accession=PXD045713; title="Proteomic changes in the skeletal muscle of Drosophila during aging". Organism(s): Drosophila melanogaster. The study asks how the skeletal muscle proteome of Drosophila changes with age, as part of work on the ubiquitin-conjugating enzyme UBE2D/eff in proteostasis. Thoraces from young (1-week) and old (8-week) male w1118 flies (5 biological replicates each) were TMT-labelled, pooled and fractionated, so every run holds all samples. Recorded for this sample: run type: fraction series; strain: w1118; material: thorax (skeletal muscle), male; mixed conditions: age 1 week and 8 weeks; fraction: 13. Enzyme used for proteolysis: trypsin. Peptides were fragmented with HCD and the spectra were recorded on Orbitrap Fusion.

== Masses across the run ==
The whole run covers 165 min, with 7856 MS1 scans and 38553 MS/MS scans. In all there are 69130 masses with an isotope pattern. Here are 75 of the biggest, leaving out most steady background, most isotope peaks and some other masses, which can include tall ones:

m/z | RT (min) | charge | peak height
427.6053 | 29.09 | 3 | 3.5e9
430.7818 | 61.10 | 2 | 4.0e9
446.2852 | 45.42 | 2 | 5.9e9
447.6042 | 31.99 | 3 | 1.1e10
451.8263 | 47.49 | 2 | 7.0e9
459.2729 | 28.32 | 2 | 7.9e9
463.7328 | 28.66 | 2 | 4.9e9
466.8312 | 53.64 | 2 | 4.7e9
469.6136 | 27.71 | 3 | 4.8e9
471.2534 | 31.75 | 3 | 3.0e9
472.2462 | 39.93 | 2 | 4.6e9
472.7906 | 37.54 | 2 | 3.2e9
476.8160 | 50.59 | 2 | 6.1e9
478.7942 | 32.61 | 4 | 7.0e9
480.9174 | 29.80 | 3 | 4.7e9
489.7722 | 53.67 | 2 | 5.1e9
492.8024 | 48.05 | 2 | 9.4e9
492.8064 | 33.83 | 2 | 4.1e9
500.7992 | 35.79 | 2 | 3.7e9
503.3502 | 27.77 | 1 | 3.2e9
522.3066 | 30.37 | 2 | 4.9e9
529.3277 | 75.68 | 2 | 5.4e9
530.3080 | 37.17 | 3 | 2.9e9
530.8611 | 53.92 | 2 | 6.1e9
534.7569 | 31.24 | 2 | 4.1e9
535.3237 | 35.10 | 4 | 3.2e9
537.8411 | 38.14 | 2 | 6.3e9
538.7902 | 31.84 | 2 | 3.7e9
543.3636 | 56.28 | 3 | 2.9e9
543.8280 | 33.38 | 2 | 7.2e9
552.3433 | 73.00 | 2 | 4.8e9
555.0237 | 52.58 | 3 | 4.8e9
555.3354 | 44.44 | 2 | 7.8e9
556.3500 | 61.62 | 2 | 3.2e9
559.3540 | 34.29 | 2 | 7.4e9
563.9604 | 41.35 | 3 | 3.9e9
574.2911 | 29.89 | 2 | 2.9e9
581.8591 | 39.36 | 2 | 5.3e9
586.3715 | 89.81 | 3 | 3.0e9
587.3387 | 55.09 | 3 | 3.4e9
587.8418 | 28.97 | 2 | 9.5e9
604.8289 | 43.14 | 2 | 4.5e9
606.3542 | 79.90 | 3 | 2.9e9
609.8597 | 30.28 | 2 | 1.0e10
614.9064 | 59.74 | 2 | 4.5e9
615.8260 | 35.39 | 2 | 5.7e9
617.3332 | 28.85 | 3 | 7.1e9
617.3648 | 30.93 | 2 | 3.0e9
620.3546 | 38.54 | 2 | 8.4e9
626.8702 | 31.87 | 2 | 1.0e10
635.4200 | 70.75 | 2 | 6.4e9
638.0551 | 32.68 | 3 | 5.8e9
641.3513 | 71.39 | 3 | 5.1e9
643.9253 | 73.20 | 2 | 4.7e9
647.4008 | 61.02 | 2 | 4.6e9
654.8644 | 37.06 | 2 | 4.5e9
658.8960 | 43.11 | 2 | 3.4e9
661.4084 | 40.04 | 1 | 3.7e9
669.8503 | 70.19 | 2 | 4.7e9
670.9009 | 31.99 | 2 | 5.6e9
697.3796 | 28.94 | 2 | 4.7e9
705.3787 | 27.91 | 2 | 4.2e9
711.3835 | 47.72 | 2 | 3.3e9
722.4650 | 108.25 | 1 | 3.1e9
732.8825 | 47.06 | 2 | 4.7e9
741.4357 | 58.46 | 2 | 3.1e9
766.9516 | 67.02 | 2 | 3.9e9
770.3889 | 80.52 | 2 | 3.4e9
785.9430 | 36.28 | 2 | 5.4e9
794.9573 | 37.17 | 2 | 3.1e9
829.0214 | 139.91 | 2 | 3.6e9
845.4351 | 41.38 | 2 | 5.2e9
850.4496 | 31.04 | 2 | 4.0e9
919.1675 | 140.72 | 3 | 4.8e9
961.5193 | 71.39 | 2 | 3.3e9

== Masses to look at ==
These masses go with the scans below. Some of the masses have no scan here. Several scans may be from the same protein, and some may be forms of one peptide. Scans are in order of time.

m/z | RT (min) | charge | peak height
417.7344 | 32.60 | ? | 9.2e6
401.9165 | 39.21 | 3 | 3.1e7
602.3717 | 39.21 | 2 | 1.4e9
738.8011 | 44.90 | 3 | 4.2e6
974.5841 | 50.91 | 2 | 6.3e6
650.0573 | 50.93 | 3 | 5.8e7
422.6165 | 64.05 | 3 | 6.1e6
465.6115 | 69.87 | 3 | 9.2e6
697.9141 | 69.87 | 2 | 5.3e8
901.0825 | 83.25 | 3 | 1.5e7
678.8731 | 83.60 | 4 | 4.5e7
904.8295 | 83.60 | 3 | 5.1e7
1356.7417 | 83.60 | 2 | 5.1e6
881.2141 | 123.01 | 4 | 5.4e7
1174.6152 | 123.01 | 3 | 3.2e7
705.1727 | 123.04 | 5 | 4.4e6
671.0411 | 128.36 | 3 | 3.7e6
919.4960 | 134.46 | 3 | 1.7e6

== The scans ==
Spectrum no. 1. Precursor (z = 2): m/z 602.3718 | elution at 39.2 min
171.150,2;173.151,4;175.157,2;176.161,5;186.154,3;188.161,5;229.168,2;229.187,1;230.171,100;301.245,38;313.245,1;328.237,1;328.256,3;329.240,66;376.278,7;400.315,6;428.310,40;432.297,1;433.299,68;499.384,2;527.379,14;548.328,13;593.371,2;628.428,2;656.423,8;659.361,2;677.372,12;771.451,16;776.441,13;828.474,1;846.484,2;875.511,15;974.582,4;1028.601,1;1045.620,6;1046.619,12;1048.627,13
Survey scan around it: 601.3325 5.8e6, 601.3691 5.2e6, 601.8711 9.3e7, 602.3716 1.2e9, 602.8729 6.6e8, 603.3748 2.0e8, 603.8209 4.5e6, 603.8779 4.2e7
Peak identities: 230.171 is intact tag, 433.299 is y2+, 329.240 is b1+, 428.310 is b2+, 301.245 is a1+, 771.451 is b5+, 875.511 is y6+, 527.379 is b3+, 548.328 is y3+, 776.441 is y5+, 677.372 is y4+, 656.423 is b4+, 376.278 is y1+, 400.315 is a2+, 499.384 is a3+, 593.371 is precursor-H2O++, 659.361 is y4-H2O+, 628.428 is a4+, 828.474 is b6+
Call: [TMT6plex]-VVVEDGK[TMT6plex] [0.99]
From: Titin (sls, Q9I7U4)

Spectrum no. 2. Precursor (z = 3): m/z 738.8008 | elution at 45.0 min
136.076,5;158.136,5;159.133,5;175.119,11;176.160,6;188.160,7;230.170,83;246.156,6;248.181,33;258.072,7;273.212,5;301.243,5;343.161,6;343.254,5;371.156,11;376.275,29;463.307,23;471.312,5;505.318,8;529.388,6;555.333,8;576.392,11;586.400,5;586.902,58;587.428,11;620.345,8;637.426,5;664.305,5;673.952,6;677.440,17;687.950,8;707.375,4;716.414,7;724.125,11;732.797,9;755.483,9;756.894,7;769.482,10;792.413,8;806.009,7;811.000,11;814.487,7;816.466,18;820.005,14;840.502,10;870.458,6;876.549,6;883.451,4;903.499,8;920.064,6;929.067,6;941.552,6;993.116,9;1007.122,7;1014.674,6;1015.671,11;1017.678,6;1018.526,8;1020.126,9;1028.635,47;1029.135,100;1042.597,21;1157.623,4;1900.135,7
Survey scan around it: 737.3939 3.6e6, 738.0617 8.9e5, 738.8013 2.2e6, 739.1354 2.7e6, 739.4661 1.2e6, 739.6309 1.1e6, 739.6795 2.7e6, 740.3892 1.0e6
Peak identities: 230.170 is intact tag, 586.902 is b4++, 376.275 is y1+, 463.307 is y2+, 1042.597 is y7+, 677.440 is y4+, 820.005 is b8++, 576.392 is y3+, 587.428 is b1+, 811.000 is b8-H2O++, 769.482 is b7++, 840.502 is y5+, 732.797 is precursor-H2O+++, 687.950 is b6++, 814.487 is y10++, 941.552 is y6+, 920.064 is b10++, 876.549 is b9++, 529.388 is b3++, 136.076 is immonium Y, 637.426 is b5++, 1157.623 is y8+
Call: [TMT6plex]-K[TMT6plex]IK[TMT6plex]DTTYTISK[TMT6plex] [0.99]
From: Titin (sls, Q9I7U4)

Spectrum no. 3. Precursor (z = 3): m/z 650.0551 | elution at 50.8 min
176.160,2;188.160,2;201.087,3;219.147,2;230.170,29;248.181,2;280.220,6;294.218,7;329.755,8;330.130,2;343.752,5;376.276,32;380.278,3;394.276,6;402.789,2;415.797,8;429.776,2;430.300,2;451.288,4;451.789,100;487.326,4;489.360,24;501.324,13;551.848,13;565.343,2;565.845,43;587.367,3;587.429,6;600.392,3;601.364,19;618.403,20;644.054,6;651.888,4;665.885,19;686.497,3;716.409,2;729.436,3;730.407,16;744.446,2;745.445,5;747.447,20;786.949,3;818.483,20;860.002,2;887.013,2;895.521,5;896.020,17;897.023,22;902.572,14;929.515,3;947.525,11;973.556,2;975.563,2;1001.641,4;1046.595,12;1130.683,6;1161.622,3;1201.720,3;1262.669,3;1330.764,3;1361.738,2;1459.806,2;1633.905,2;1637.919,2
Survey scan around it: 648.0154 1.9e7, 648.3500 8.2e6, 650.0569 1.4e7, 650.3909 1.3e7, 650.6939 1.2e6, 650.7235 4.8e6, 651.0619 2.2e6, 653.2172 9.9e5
Peak identities: 451.789 is b4++, 565.845 is b6++, 376.276 is y1+, 230.170 is intact tag, 489.360 is y2+, 818.483 is y5+, 747.447 is y4+, 618.403 is y3+, 665.885 is b8++, 601.364 is b7++, 730.407 is b9++, 902.572 is b4+, 501.324 is b5++, 1046.595 is y7+, 947.525 is y6+, 294.218 is b1++, 644.054 is precursor-H2O+++, 587.429 is b1+, 1130.683 is b6+, 394.276 is b3++, 343.752 is b2++, 1001.641 is b5+, 600.392 is y3-H2O+, 1262.669 is y9+, 929.515 is y6-H2O+, 729.436 is y4-H2O+, 1161.622 is y8+, 201.087 is EA internal, 1330.764 is b8+, 786.949 is b10++, 1201.720 is b7+, 686.497 is b2+, 1459.806 is b9+, 1361.738 is y10+, 330.130 is EAE internal
Call: [TMT6plex]-K[TMT6plex]VTDVEAEELK[TMT6plex] [0.99]
From: Titin (sls, Q9I7U4)

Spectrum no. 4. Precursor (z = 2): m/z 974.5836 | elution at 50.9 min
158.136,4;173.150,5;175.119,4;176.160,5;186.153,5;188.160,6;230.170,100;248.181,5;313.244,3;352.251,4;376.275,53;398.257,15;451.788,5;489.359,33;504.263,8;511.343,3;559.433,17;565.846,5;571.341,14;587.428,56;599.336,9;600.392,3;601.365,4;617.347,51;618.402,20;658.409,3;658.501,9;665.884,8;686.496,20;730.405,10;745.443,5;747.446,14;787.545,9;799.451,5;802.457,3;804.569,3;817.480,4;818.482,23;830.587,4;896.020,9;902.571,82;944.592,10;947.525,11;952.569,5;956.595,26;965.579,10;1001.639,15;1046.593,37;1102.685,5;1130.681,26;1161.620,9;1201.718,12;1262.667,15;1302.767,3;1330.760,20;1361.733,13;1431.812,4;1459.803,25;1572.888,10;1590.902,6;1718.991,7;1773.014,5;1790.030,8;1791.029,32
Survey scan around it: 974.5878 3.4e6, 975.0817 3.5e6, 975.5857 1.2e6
The same neutral mass as scan 3, in a different charge state and at about the same time. Shared peaks include scan 3's y3+, y4+, y5+, y6+, y7+, y8+, y9+ and y10+.
Peak identities: 230.170 is intact tag, 902.571 is b4+, 587.428 is b1+, 376.275 is y1+, 1046.593 is y7+, 489.359 is y2+, 1130.681 is b6+, 1459.803 is b9+, 818.482 is y5+, 618.402 is y3+, 1330.760 is b8+, 686.496 is b2+, 559.433 is a1+, 1001.639 is b5+, 1262.667 is y9+, 747.446 is y4+, 1361.733 is y10+, 1201.718 is b7+, 947.525 is y6+, 965.579 is precursor-H2O++, 1572.888 is b10+, 730.405 is b9++, 787.545 is b3+, 1161.620 is y8+, 658.501 is a2+, 665.884 is b8++, 1102.685 is a6+, 565.846 is b6++, 1431.812 is a9+, 601.365 is b7++, 1302.767 is a8+, 600.392 is y3-H2O+
Call: [TMT6plex]-K[TMT6plex]VTDVEAEELK[TMT6plex] [0.99]
From: Titin (sls, Q9I7U4)

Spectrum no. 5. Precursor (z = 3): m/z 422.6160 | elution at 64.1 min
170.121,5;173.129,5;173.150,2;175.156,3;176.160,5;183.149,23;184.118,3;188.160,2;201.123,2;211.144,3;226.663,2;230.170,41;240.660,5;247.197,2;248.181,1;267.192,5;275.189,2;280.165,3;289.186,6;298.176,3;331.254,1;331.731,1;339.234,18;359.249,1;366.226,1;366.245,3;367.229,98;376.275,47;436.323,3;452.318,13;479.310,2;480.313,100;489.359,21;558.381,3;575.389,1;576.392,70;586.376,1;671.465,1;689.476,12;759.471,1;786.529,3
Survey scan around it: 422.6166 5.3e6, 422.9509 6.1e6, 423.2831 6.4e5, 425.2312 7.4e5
Peak identities: 480.313 is b2+, 367.229 is b1+, 576.392 is y3+, 376.275 is y1+, 230.170 is intact tag, 183.149 is LP-CO internal, 489.359 is y2+, 339.234 is a1+, 452.318 is a2+, 689.476 is y4+, 289.186 is b3++, 240.660 is b2++, 173.129 is IS-CO internal, 280.165 is PIS-H2O internal, 211.144 is LP internal, 558.381 is y3-H2O+, 298.176 is PIS internal, 184.118 is b1++, 786.529 is y5+, 201.123 is IS internal, 359.249 is y1-NH3+, 759.471 is b5-H2O+, 671.465 is y4-H2O+
Call: [TMT6plex]-HLPISLK[TMT6plex] [0.99]
From: GH26575p (Nepl12, Q9VH96)

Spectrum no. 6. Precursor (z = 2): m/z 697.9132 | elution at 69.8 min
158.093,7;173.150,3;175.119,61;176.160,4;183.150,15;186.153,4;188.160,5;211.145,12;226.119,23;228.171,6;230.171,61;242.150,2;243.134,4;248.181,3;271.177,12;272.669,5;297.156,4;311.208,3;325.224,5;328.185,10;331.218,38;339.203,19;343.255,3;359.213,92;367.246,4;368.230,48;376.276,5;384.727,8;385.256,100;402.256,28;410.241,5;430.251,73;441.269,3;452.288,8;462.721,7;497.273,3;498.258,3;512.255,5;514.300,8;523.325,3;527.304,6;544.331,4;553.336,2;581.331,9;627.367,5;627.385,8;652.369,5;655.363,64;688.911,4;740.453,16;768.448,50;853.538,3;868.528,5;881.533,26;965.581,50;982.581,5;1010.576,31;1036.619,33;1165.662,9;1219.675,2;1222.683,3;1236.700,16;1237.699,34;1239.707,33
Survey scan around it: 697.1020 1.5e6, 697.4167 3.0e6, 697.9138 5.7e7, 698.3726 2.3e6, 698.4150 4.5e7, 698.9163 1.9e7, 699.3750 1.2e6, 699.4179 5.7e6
Peak identities: 385.256 is y3+, 359.213 is b1+, 430.251 is b2+, 655.363 is b4+, 175.119 is y1+, 230.171 is intact tag, 768.448 is b5+, 965.581 is y8+, 368.230 is y3-NH3+, 331.218 is a1+, 1036.619 is y9+, 1010.576 is b7+, 402.256 is a2+, 881.533 is b6+, 226.119 is PQ internal, 339.203 is PQI internal, 740.453 is a5+, 183.150 is PL-CO internal, 211.145 is PL internal, 271.177 is y2-NH3+, 581.331 is PQILE internal, 514.300 is y4+, 452.288 is PQIL internal, 627.385 is y5+, 158.093 is y1-NH3+, 527.304 is b3+, 410.241 is APQI internal, 982.581 is a7+, 868.528 is y7+, 627.367 is a4+, 688.911 is precursor-H2O++, 243.134 is LE internal, 297.156 is APQ internal, 367.246 is y3-H2O+, 853.538 is a6+, 497.273 is y4-NH3+, 242.150 is QI internal
Call: [TMT6plex]-EAPQILEPLR [0.99]
From: Titin (sls, Q9I7U4)

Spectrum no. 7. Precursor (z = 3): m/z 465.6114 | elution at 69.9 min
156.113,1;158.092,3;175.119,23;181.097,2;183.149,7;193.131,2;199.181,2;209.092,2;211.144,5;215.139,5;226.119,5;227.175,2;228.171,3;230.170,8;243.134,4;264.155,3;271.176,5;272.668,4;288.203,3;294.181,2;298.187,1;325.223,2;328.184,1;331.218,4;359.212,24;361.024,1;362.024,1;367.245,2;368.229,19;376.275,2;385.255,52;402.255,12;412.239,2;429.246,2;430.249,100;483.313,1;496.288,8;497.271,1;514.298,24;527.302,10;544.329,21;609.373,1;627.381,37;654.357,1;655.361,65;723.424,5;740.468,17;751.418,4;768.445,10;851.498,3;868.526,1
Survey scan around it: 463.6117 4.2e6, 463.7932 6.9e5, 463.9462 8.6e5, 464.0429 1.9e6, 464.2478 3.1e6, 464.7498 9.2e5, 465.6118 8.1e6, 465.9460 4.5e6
The same neutral mass as scan 6, at another charge and at about the same time. Recurring here: scan 6's b3+, b4+, b5+, y1+, y3+, y4+, y5+ and y7+.
Peak identities: 430.249 is b2+, 655.361 is b4+, 385.255 is y3+, 627.381 is y5+, 359.212 is b1+, 514.298 is y4+, 175.119 is y1+, 368.229 is y3-NH3+, 740.468 is y6+, 402.255 is a2+, 768.445 is b5+, 527.302 is b3+, 496.288 is y4-H2O+, 230.170 is intact tag, 183.149 is PL-CO internal, 271.176 is y2-NH3+, 226.119 is PQ internal, 211.144 is PL internal, 215.139 is LE-CO internal, 331.218 is a1+, 243.134 is LE internal, 751.418 is b5-NH3+, 851.498 is y7-NH3+, 288.203 is y2+, 158.092 is y1-NH3+, 367.245 is y3-H2O+, 199.181 is IL-CO internal, 193.131 is y3++, 412.239 is b2-H2O+, 227.175 is IL internal, 497.271 is y4-NH3+, 868.526 is y7+, 609.373 is y5-H2O+
Call: [TMT6plex]-EAPQILEPLR [0.99]
From: Titin (sls, Q9I7U4)

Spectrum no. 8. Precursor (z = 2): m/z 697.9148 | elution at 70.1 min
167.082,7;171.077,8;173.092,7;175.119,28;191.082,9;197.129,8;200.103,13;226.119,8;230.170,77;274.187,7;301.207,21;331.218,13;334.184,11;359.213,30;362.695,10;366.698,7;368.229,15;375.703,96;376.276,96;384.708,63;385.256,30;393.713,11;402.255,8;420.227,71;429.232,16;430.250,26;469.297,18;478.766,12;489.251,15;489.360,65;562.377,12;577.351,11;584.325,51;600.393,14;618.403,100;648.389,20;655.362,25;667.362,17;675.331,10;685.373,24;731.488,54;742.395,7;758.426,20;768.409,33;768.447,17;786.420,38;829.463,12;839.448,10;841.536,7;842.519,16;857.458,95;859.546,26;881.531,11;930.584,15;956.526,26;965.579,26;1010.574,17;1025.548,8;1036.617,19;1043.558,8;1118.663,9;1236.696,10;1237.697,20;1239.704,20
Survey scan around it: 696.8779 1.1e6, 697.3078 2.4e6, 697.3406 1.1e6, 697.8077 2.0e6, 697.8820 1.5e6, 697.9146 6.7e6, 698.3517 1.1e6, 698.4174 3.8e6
Same neutral mass as scan 7, at another charge and at about the same time. The peaks in common include that scan's b1+, b2+, b4+, b5+, y1+ and y3+.
Peak identities: 230.170 is intact tag, 359.213 is b1+, 385.256 is y3+, 175.119 is y1+, 430.250 is b2+, 965.579 is y8+, 655.362 is b4+, 1036.617 is y9+, 768.447 is b5+, 1010.574 is b7+, 368.229 is y3-NH3+, 331.218 is a1+, 881.531 is b6+, 402.255 is a2+
Call: [TMT6plex]-EAPQILEPLR [0.99]
From: Titin (sls, Q9I7U4)

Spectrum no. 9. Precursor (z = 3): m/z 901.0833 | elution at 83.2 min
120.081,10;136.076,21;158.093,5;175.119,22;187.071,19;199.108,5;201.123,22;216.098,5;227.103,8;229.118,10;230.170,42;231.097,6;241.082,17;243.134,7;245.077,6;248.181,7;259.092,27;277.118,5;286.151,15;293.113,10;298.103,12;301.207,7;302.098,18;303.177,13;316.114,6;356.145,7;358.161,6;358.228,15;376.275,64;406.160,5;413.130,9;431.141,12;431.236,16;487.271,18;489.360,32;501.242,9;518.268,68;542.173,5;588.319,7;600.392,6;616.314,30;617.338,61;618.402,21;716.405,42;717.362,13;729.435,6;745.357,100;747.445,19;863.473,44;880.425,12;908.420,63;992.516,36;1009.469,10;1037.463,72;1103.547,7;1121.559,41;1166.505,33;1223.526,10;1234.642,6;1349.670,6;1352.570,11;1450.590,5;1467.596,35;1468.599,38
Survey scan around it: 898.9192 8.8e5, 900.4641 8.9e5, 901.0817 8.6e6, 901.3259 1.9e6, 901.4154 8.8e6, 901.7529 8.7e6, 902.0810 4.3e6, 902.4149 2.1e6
Peak identities: 745.357 is b4+, 1037.463 is b6+, 518.268 is y4+, 908.420 is b5+, 617.338 is y5+, 863.473 is y7+, 716.405 is y6+, 230.170 is intact tag, 1121.559 is y9+, 1468.599 is b10+ iso1, 992.516 is y8+, 1467.596 is b10+, 1166.505 is b7+, 616.314 is b3+, 259.092 is EE internal, 175.119 is y1+, 201.123 is DI-CO internal, 136.076 is immonium Y, 187.071 is EG internal, 487.271 is b2+, 302.098 is GED internal, 241.082 is EE-H2O internal, 431.236 is y3+, 358.228 is b1+, 286.151 is y2-NH3+, 303.177 is y2+, 717.362 is a4+, 880.425 is a5+, 298.103 is EEG-H2O internal, 431.141 is EGED internal, 1352.570 is b9+, 120.081 is immonium F, 1223.526 is b8+, 293.113 is EY internal, 1009.469 is a6+, 229.118 is DI internal, 501.242 is y4-NH3+, 243.134 is IE internal, 1103.547 is y9-H2O+, 588.319 is a3+, 1349.670 is y11+, 231.097 is EE-CO internal, 1234.642 is y10+, 245.077 is ED internal, 358.161 is EDI internal, 316.114 is EEG internal, 277.118 is EF internal, 158.093 is y1-NH3+, 406.160 is EEF internal, 216.098 is SQ internal
Call: [TMT6plex]-QEEEYEEGEDIEEFVVSQQR [0.99]
From: Titin (sls, Q9I7U4)

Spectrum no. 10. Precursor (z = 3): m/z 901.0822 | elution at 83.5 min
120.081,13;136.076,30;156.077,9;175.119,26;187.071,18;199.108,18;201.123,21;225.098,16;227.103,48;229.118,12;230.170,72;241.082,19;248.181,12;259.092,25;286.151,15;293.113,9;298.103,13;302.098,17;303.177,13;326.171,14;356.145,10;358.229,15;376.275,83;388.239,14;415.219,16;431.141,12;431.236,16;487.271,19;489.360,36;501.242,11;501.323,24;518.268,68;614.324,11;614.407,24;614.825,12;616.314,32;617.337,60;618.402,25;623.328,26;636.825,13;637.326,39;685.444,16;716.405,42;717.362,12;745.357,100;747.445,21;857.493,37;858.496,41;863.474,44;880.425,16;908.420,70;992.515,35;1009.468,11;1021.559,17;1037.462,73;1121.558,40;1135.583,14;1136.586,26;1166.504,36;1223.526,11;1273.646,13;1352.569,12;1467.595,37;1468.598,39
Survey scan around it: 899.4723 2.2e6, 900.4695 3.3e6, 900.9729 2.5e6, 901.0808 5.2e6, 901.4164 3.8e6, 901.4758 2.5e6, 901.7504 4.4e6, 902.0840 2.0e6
Same precursor as scan 9 and at about the same time. The peaks in common include that scan's y2+, y3+, y4+, y5+, y6+, y7+, y8+ and y9+.
Peak identities: 745.357 is b4+, 1037.462 is b6+, 230.170 is intact tag, 908.420 is b5+, 518.268 is y4+, 617.337 is y5+, 863.474 is y7+, 716.405 is y6+, 1121.558 is y9+, 1468.598 is b10+ iso1, 1467.595 is b10+, 1166.504 is b7+, 992.515 is y8+, 616.314 is b3+, 136.076 is immonium Y, 175.119 is y1+, 259.092 is EE internal, 201.123 is DI-CO internal, 241.082 is EE-H2O internal, 487.271 is b2+, 187.071 is EG internal, 302.098 is GED internal, 880.425 is a5+, 431.236 is y3+, 358.229 is b1+, 286.151 is y2-NH3+, 303.177 is y2+, 120.081 is immonium F, 717.362 is a4+, 431.141 is EGED internal, 1352.569 is b9+, 229.118 is DI internal, 1009.468 is a6+, 1223.526 is b8+, 501.242 is y4-NH3+, 293.113 is EY internal
Call: [TMT6plex]-QEEEYEEGEDIEEFVVSQQR [0.99]
From: Titin (sls, Q9I7U4)

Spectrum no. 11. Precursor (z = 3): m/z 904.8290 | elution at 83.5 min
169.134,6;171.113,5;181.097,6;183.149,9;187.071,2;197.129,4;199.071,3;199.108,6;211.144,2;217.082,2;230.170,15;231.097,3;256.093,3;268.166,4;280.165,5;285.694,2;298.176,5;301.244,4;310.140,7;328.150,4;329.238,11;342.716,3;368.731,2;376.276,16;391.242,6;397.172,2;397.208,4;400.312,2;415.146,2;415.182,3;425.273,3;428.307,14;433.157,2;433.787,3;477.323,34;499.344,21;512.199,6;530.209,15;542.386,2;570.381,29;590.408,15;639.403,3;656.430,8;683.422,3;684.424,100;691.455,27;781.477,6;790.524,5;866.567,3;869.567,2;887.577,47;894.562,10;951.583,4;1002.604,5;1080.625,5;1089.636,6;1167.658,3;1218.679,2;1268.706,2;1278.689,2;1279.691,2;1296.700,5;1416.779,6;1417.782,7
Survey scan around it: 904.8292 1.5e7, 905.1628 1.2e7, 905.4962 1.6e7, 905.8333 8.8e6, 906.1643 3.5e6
Peak identities: 684.424 is b5+, 887.577 is y6+, 477.323 is y2+, 570.381 is b4+, 691.455 is y4+, 499.344 is b3+, 376.276 is y1+, 530.209 is PTESD internal, 230.170 is intact tag, 590.408 is y3+, 428.307 is b2+, 329.238 is b1+, 894.562 is b7+, 183.149 is PI-CO internal, 656.430 is a5+, 1417.782 is y11+ iso1, 310.140 is EPT-H2O internal, 1089.636 is y8+, 169.134 is PV-CO internal, 1416.779 is y11+, 199.108 is PT internal, 181.097 is PT-H2O internal, 781.477 is b6+, 1296.700 is b11+, 1080.625 is b9+, 1002.604 is y7+, 280.165 is PVT-H2O internal, 790.524 is y5+, 171.113 is VA internal, 298.176 is PVT internal, 301.244 is a1+, 197.129 is PV internal, 328.150 is EPT internal, 951.583 is b8+, 268.166 is PIG internal, 397.208 is PIGE internal, 199.071 is ES-H2O internal, 231.097 is TE internal, 415.182 is SEPT internal, 1167.658 is b10+, 866.567 is a7+, 869.567 is y6-H2O+, 211.144 is PI internal, 1279.691 is b11-H2O+ iso1, 433.157 is TESD internal, 187.071 is GE internal, 542.386 is a4+, 217.082 is ES internal, 1278.689 is b11-H2O+, 400.312 is a2+, 1268.706 is a11+, 1218.679 is y9+
Call: [TMT6plex]-VVAANPIGESEPTESDPVTITK[TMT6plex] [0.99]
From: Titin (sls, Q9I7U4)

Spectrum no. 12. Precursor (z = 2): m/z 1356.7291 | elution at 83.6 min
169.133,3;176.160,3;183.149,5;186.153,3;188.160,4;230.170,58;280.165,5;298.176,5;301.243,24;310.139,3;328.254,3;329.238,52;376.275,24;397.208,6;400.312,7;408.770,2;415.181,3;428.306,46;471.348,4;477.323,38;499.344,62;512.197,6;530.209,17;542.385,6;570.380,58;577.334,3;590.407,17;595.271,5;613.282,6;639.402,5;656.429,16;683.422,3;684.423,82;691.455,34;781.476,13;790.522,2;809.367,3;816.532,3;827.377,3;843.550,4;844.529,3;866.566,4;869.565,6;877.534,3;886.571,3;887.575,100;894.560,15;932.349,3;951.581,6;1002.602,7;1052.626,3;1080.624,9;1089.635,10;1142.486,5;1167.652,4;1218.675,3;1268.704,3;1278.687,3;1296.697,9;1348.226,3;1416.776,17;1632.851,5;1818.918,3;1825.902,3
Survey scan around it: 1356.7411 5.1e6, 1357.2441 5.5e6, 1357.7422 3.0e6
The same neutral mass as scan 11, in a different charge state and at about the same time. Shared peaks include that scan's y3+, y4+, y5+, y6+, y7+, y8+, y9+ and y11+.
Peak identities: 887.575 is y6+, 684.423 is b5+, 499.344 is b3+, 230.170 is intact tag, 570.380 is b4+, 329.238 is b1+, 428.306 is b2+, 477.323 is y2+, 691.455 is y4+, 376.275 is y1+, 301.243 is a1+, 530.209 is PTESD internal, 590.407 is y3+, 1416.776 is y11+, 656.429 is a5+, 894.560 is b7+, 781.476 is b6+, 1089.635 is y8+, 1080.624 is b9+, 1296.697 is b11+, 1002.602 is y7+, 400.312 is a2+, 542.385 is a4+, 397.208 is PIGE internal, 951.581 is b8+, 613.282 is PIGESE internal, 869.565 is y6-H2O+, 280.165 is PVT-H2O internal, 1632.851 is y13+, 298.176 is PVT internal, 471.348 is a3+, 866.566 is a7+, 1167.652 is b10+, 877.534 is b7-NH3+, 1348.226 is precursor-NH3++, 1818.918 is y15+, 1278.687 is b11-H2O+, 1218.675 is y9+, 1268.704 is a11+, 415.181 is SEPT internal, 1052.626 is a9+, 1825.902 is b16+, 790.522 is y5+
Call: [TMT6plex]-VVAANPIGESEPTESDPVTITK[TMT6plex] [0.90]
From: Titin (sls, Q9I7U4)

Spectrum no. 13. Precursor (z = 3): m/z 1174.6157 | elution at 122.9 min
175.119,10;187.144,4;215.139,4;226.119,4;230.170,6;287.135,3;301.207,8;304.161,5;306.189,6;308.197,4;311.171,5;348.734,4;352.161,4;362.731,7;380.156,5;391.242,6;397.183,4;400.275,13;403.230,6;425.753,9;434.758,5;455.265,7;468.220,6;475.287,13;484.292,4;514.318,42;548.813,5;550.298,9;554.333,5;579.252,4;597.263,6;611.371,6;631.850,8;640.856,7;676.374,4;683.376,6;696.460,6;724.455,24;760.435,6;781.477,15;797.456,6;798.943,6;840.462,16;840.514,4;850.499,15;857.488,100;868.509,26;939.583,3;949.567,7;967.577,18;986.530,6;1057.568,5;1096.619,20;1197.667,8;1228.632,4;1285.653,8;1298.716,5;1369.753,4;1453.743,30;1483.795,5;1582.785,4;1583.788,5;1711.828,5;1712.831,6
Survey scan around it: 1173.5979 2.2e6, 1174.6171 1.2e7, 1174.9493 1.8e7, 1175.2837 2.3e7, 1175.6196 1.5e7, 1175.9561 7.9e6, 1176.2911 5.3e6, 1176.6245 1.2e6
Peak identities: 857.488 is y7+, 514.318 is b3+, 1453.743 is y14+, 868.509 is b7+, 724.455 is b5+, 1096.619 is b9+, 967.577 is b8+, 840.462 is y7-NH3+, 781.477 is b6+, 850.499 is b7-H2O+, 400.275 is b2+, 175.119 is y1+, 550.298 is y4+, 1285.653 is y12+, 1197.667 is b10+, 301.207 is b1+, 455.265 is PPLF internal, 949.567 is b8-H2O+, 230.170 is intact tag, 986.530 is y8+, 683.376 is PPLFVE internal, 403.230 is y3+, 696.460 is a5+, 1712.831 is y16+ iso1, 760.435 is y6+, 468.220 is PAGGNA internal, 611.371 is b4+, 1483.795 is b13+, 554.333 is PPLFV internal, 1298.716 is b11+, 1057.568 is y9+, 304.161 is y2+, 311.171 is VNP internal, 1583.788 is y15+ iso1, 1711.828 is y16+, 215.139 is LT internal, 1369.753 is b12+, 1228.632 is y11+, 1582.785 is y15+, 226.119 is PAG internal, 187.144 is LT-CO internal, 397.183 is PAGGN internal, 308.197 is PPL internal, 840.514 is a7+, 287.135 is y2-NH3+, 939.583 is a8+
Call: [TMT6plex]-AVNPLGSVETTANLTIEEPAGGNAEPPLFVER [0.99]
From: Titin (sls, Q9I7U4)

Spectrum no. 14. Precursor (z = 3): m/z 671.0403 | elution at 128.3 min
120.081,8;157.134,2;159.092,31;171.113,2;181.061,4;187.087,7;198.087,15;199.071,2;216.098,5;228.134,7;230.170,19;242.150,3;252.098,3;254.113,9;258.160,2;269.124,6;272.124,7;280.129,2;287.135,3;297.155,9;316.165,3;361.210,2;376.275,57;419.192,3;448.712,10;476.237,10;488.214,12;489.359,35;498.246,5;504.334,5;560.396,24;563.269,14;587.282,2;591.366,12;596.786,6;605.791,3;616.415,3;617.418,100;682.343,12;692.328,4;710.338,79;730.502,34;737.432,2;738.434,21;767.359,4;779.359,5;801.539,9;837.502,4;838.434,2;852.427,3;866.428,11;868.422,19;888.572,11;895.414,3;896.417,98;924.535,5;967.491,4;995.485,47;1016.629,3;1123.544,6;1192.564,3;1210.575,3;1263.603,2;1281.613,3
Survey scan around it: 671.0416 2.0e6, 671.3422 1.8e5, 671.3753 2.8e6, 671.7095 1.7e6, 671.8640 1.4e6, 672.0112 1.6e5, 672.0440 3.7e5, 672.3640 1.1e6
Peak identities: 617.418 is y4+, 896.417 is b5+, 710.338 is b4+, 376.275 is y1+, 995.485 is b6+, 489.359 is y2+, 730.502 is y5+, 159.092 is immonium W, 560.396 is y3+, 230.170 is intact tag, 868.422 is a5+, 198.087 is QS-H2O internal, 563.269 is b3+, 682.343 is a4+, 888.572 is y7+, 476.237 is b2+, 801.539 is y6+, 120.081 is immonium F, 228.134 is VQ internal, 1123.544 is b7+, 269.124 is QSA-H2O internal, 216.098 is QS internal, 692.328 is b4-H2O+, 967.491 is a6+, 1016.629 is y8+, 1192.564 is b8-H2O+, 1210.575 is b8+, 1281.613 is b9+, 242.150 is AIG internal, 287.135 is QSA internal, 171.113 is IG internal, 1263.603 is b9-H2O+, 361.210 is b1+
Call: [TMT6plex]-MDSFWVQSAIGAIK[TMT6plex] [0.99]
From: long-chain-fatty-acid--CoA ligase (Acsl, A0A0B4KFE4)

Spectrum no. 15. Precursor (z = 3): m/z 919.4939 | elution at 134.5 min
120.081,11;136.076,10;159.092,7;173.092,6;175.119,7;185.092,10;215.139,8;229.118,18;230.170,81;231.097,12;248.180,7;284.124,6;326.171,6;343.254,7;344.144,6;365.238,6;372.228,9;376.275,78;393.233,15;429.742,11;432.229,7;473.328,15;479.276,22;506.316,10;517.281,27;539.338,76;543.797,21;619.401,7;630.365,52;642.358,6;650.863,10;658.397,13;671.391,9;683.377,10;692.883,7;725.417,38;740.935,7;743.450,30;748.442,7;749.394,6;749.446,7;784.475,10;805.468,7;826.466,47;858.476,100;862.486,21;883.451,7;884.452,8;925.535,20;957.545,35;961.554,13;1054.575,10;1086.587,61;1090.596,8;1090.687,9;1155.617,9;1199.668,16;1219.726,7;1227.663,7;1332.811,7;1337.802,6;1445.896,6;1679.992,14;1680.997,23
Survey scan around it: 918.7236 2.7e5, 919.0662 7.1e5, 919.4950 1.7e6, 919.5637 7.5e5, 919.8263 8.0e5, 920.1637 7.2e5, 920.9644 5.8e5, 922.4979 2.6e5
Peak identities: 858.476 is b6+, 230.170 is intact tag, 376.275 is y1+, 539.338 is y2+, 1086.587 is b8+, 630.365 is b4+, 826.466 is y4+, 725.417 is y3+, 957.545 is b7+, 743.450 is b5+, 517.281 is b3+, 925.535 is y5+, 229.118 is LD internal, 1199.668 is b9+, 231.097 is TE internal, 1054.575 is y6+, 136.076 is immonium Y, 1155.617 is y7+, 215.139 is LT internal, 159.092 is immonium W, 344.144 is DVE internal, 173.092 is TA internal
Call: [TMT6plex]-DTAILDVELTTEATEVTWYK[TMT6plex] [0.99]
From: Titin (sls, Q9I7U4)

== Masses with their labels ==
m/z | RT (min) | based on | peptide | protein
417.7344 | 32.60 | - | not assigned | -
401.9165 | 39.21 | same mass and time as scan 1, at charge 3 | [TMT6plex]-VVVEDGK[TMT6plex] | sls
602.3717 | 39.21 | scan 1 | [TMT6plex]-VVVEDGK[TMT6plex] | sls
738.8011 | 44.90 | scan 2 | [TMT6plex]-K[TMT6plex]IK[TMT6plex]DTTYTISK[TMT6plex] | sls
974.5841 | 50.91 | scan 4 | [TMT6plex]-K[TMT6plex]VTDVEAEELK[TMT6plex] | sls
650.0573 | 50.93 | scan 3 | [TMT6plex]-K[TMT6plex]VTDVEAEELK[TMT6plex] | sls
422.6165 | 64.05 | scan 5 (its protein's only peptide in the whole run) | [TMT6plex]-HLPISLK[TMT6plex] | Nepl12 (rests on one peptide)
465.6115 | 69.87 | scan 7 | [TMT6plex]-EAPQILEPLR | sls
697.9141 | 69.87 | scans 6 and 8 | [TMT6plex]-EAPQILEPLR | sls
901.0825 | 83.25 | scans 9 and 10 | [TMT6plex]-QEEEYEEGEDIEEFVVSQQR | sls
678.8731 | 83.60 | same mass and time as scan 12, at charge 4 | [TMT6plex]-VVAANPIGESEPTESDPVTITK[TMT6plex] | sls
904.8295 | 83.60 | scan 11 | [TMT6plex]-VVAANPIGESEPTESDPVTITK[TMT6plex] | sls
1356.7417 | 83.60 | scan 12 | [TMT6plex]-VVAANPIGESEPTESDPVTITK[TMT6plex] | sls
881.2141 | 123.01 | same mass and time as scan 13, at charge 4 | [TMT6plex]-AVNPLGSVETTANLTIEEPAGGNAEPPLFVER | sls
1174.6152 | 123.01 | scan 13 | [TMT6plex]-AVNPLGSVETTANLTIEEPAGGNAEPPLFVER | sls
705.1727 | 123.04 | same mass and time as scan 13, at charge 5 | [TMT6plex]-AVNPLGSVETTANLTIEEPAGGNAEPPLFVER | sls
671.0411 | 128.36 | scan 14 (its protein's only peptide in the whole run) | [TMT6plex]-MDSFWVQSAIGAIK[TMT6plex] | Acsl (rests on one peptide)
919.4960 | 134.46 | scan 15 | [TMT6plex]-DTAILDVELTTEATEVTWYK[TMT6plex] | sls

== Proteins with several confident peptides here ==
- Scans 1, 2, 3, 4, 6, 7, 8, 9, 10, 11, 12, 13 and 15: 8 peptides of Titin (sls, Q9I7U4). These scans cover residues 15639-15649, 16181-16200, 16726-16735, 16797-16828, 16964-16970, 17022-17041, 17423-17433 and 17732-17753 of its 18141 residues.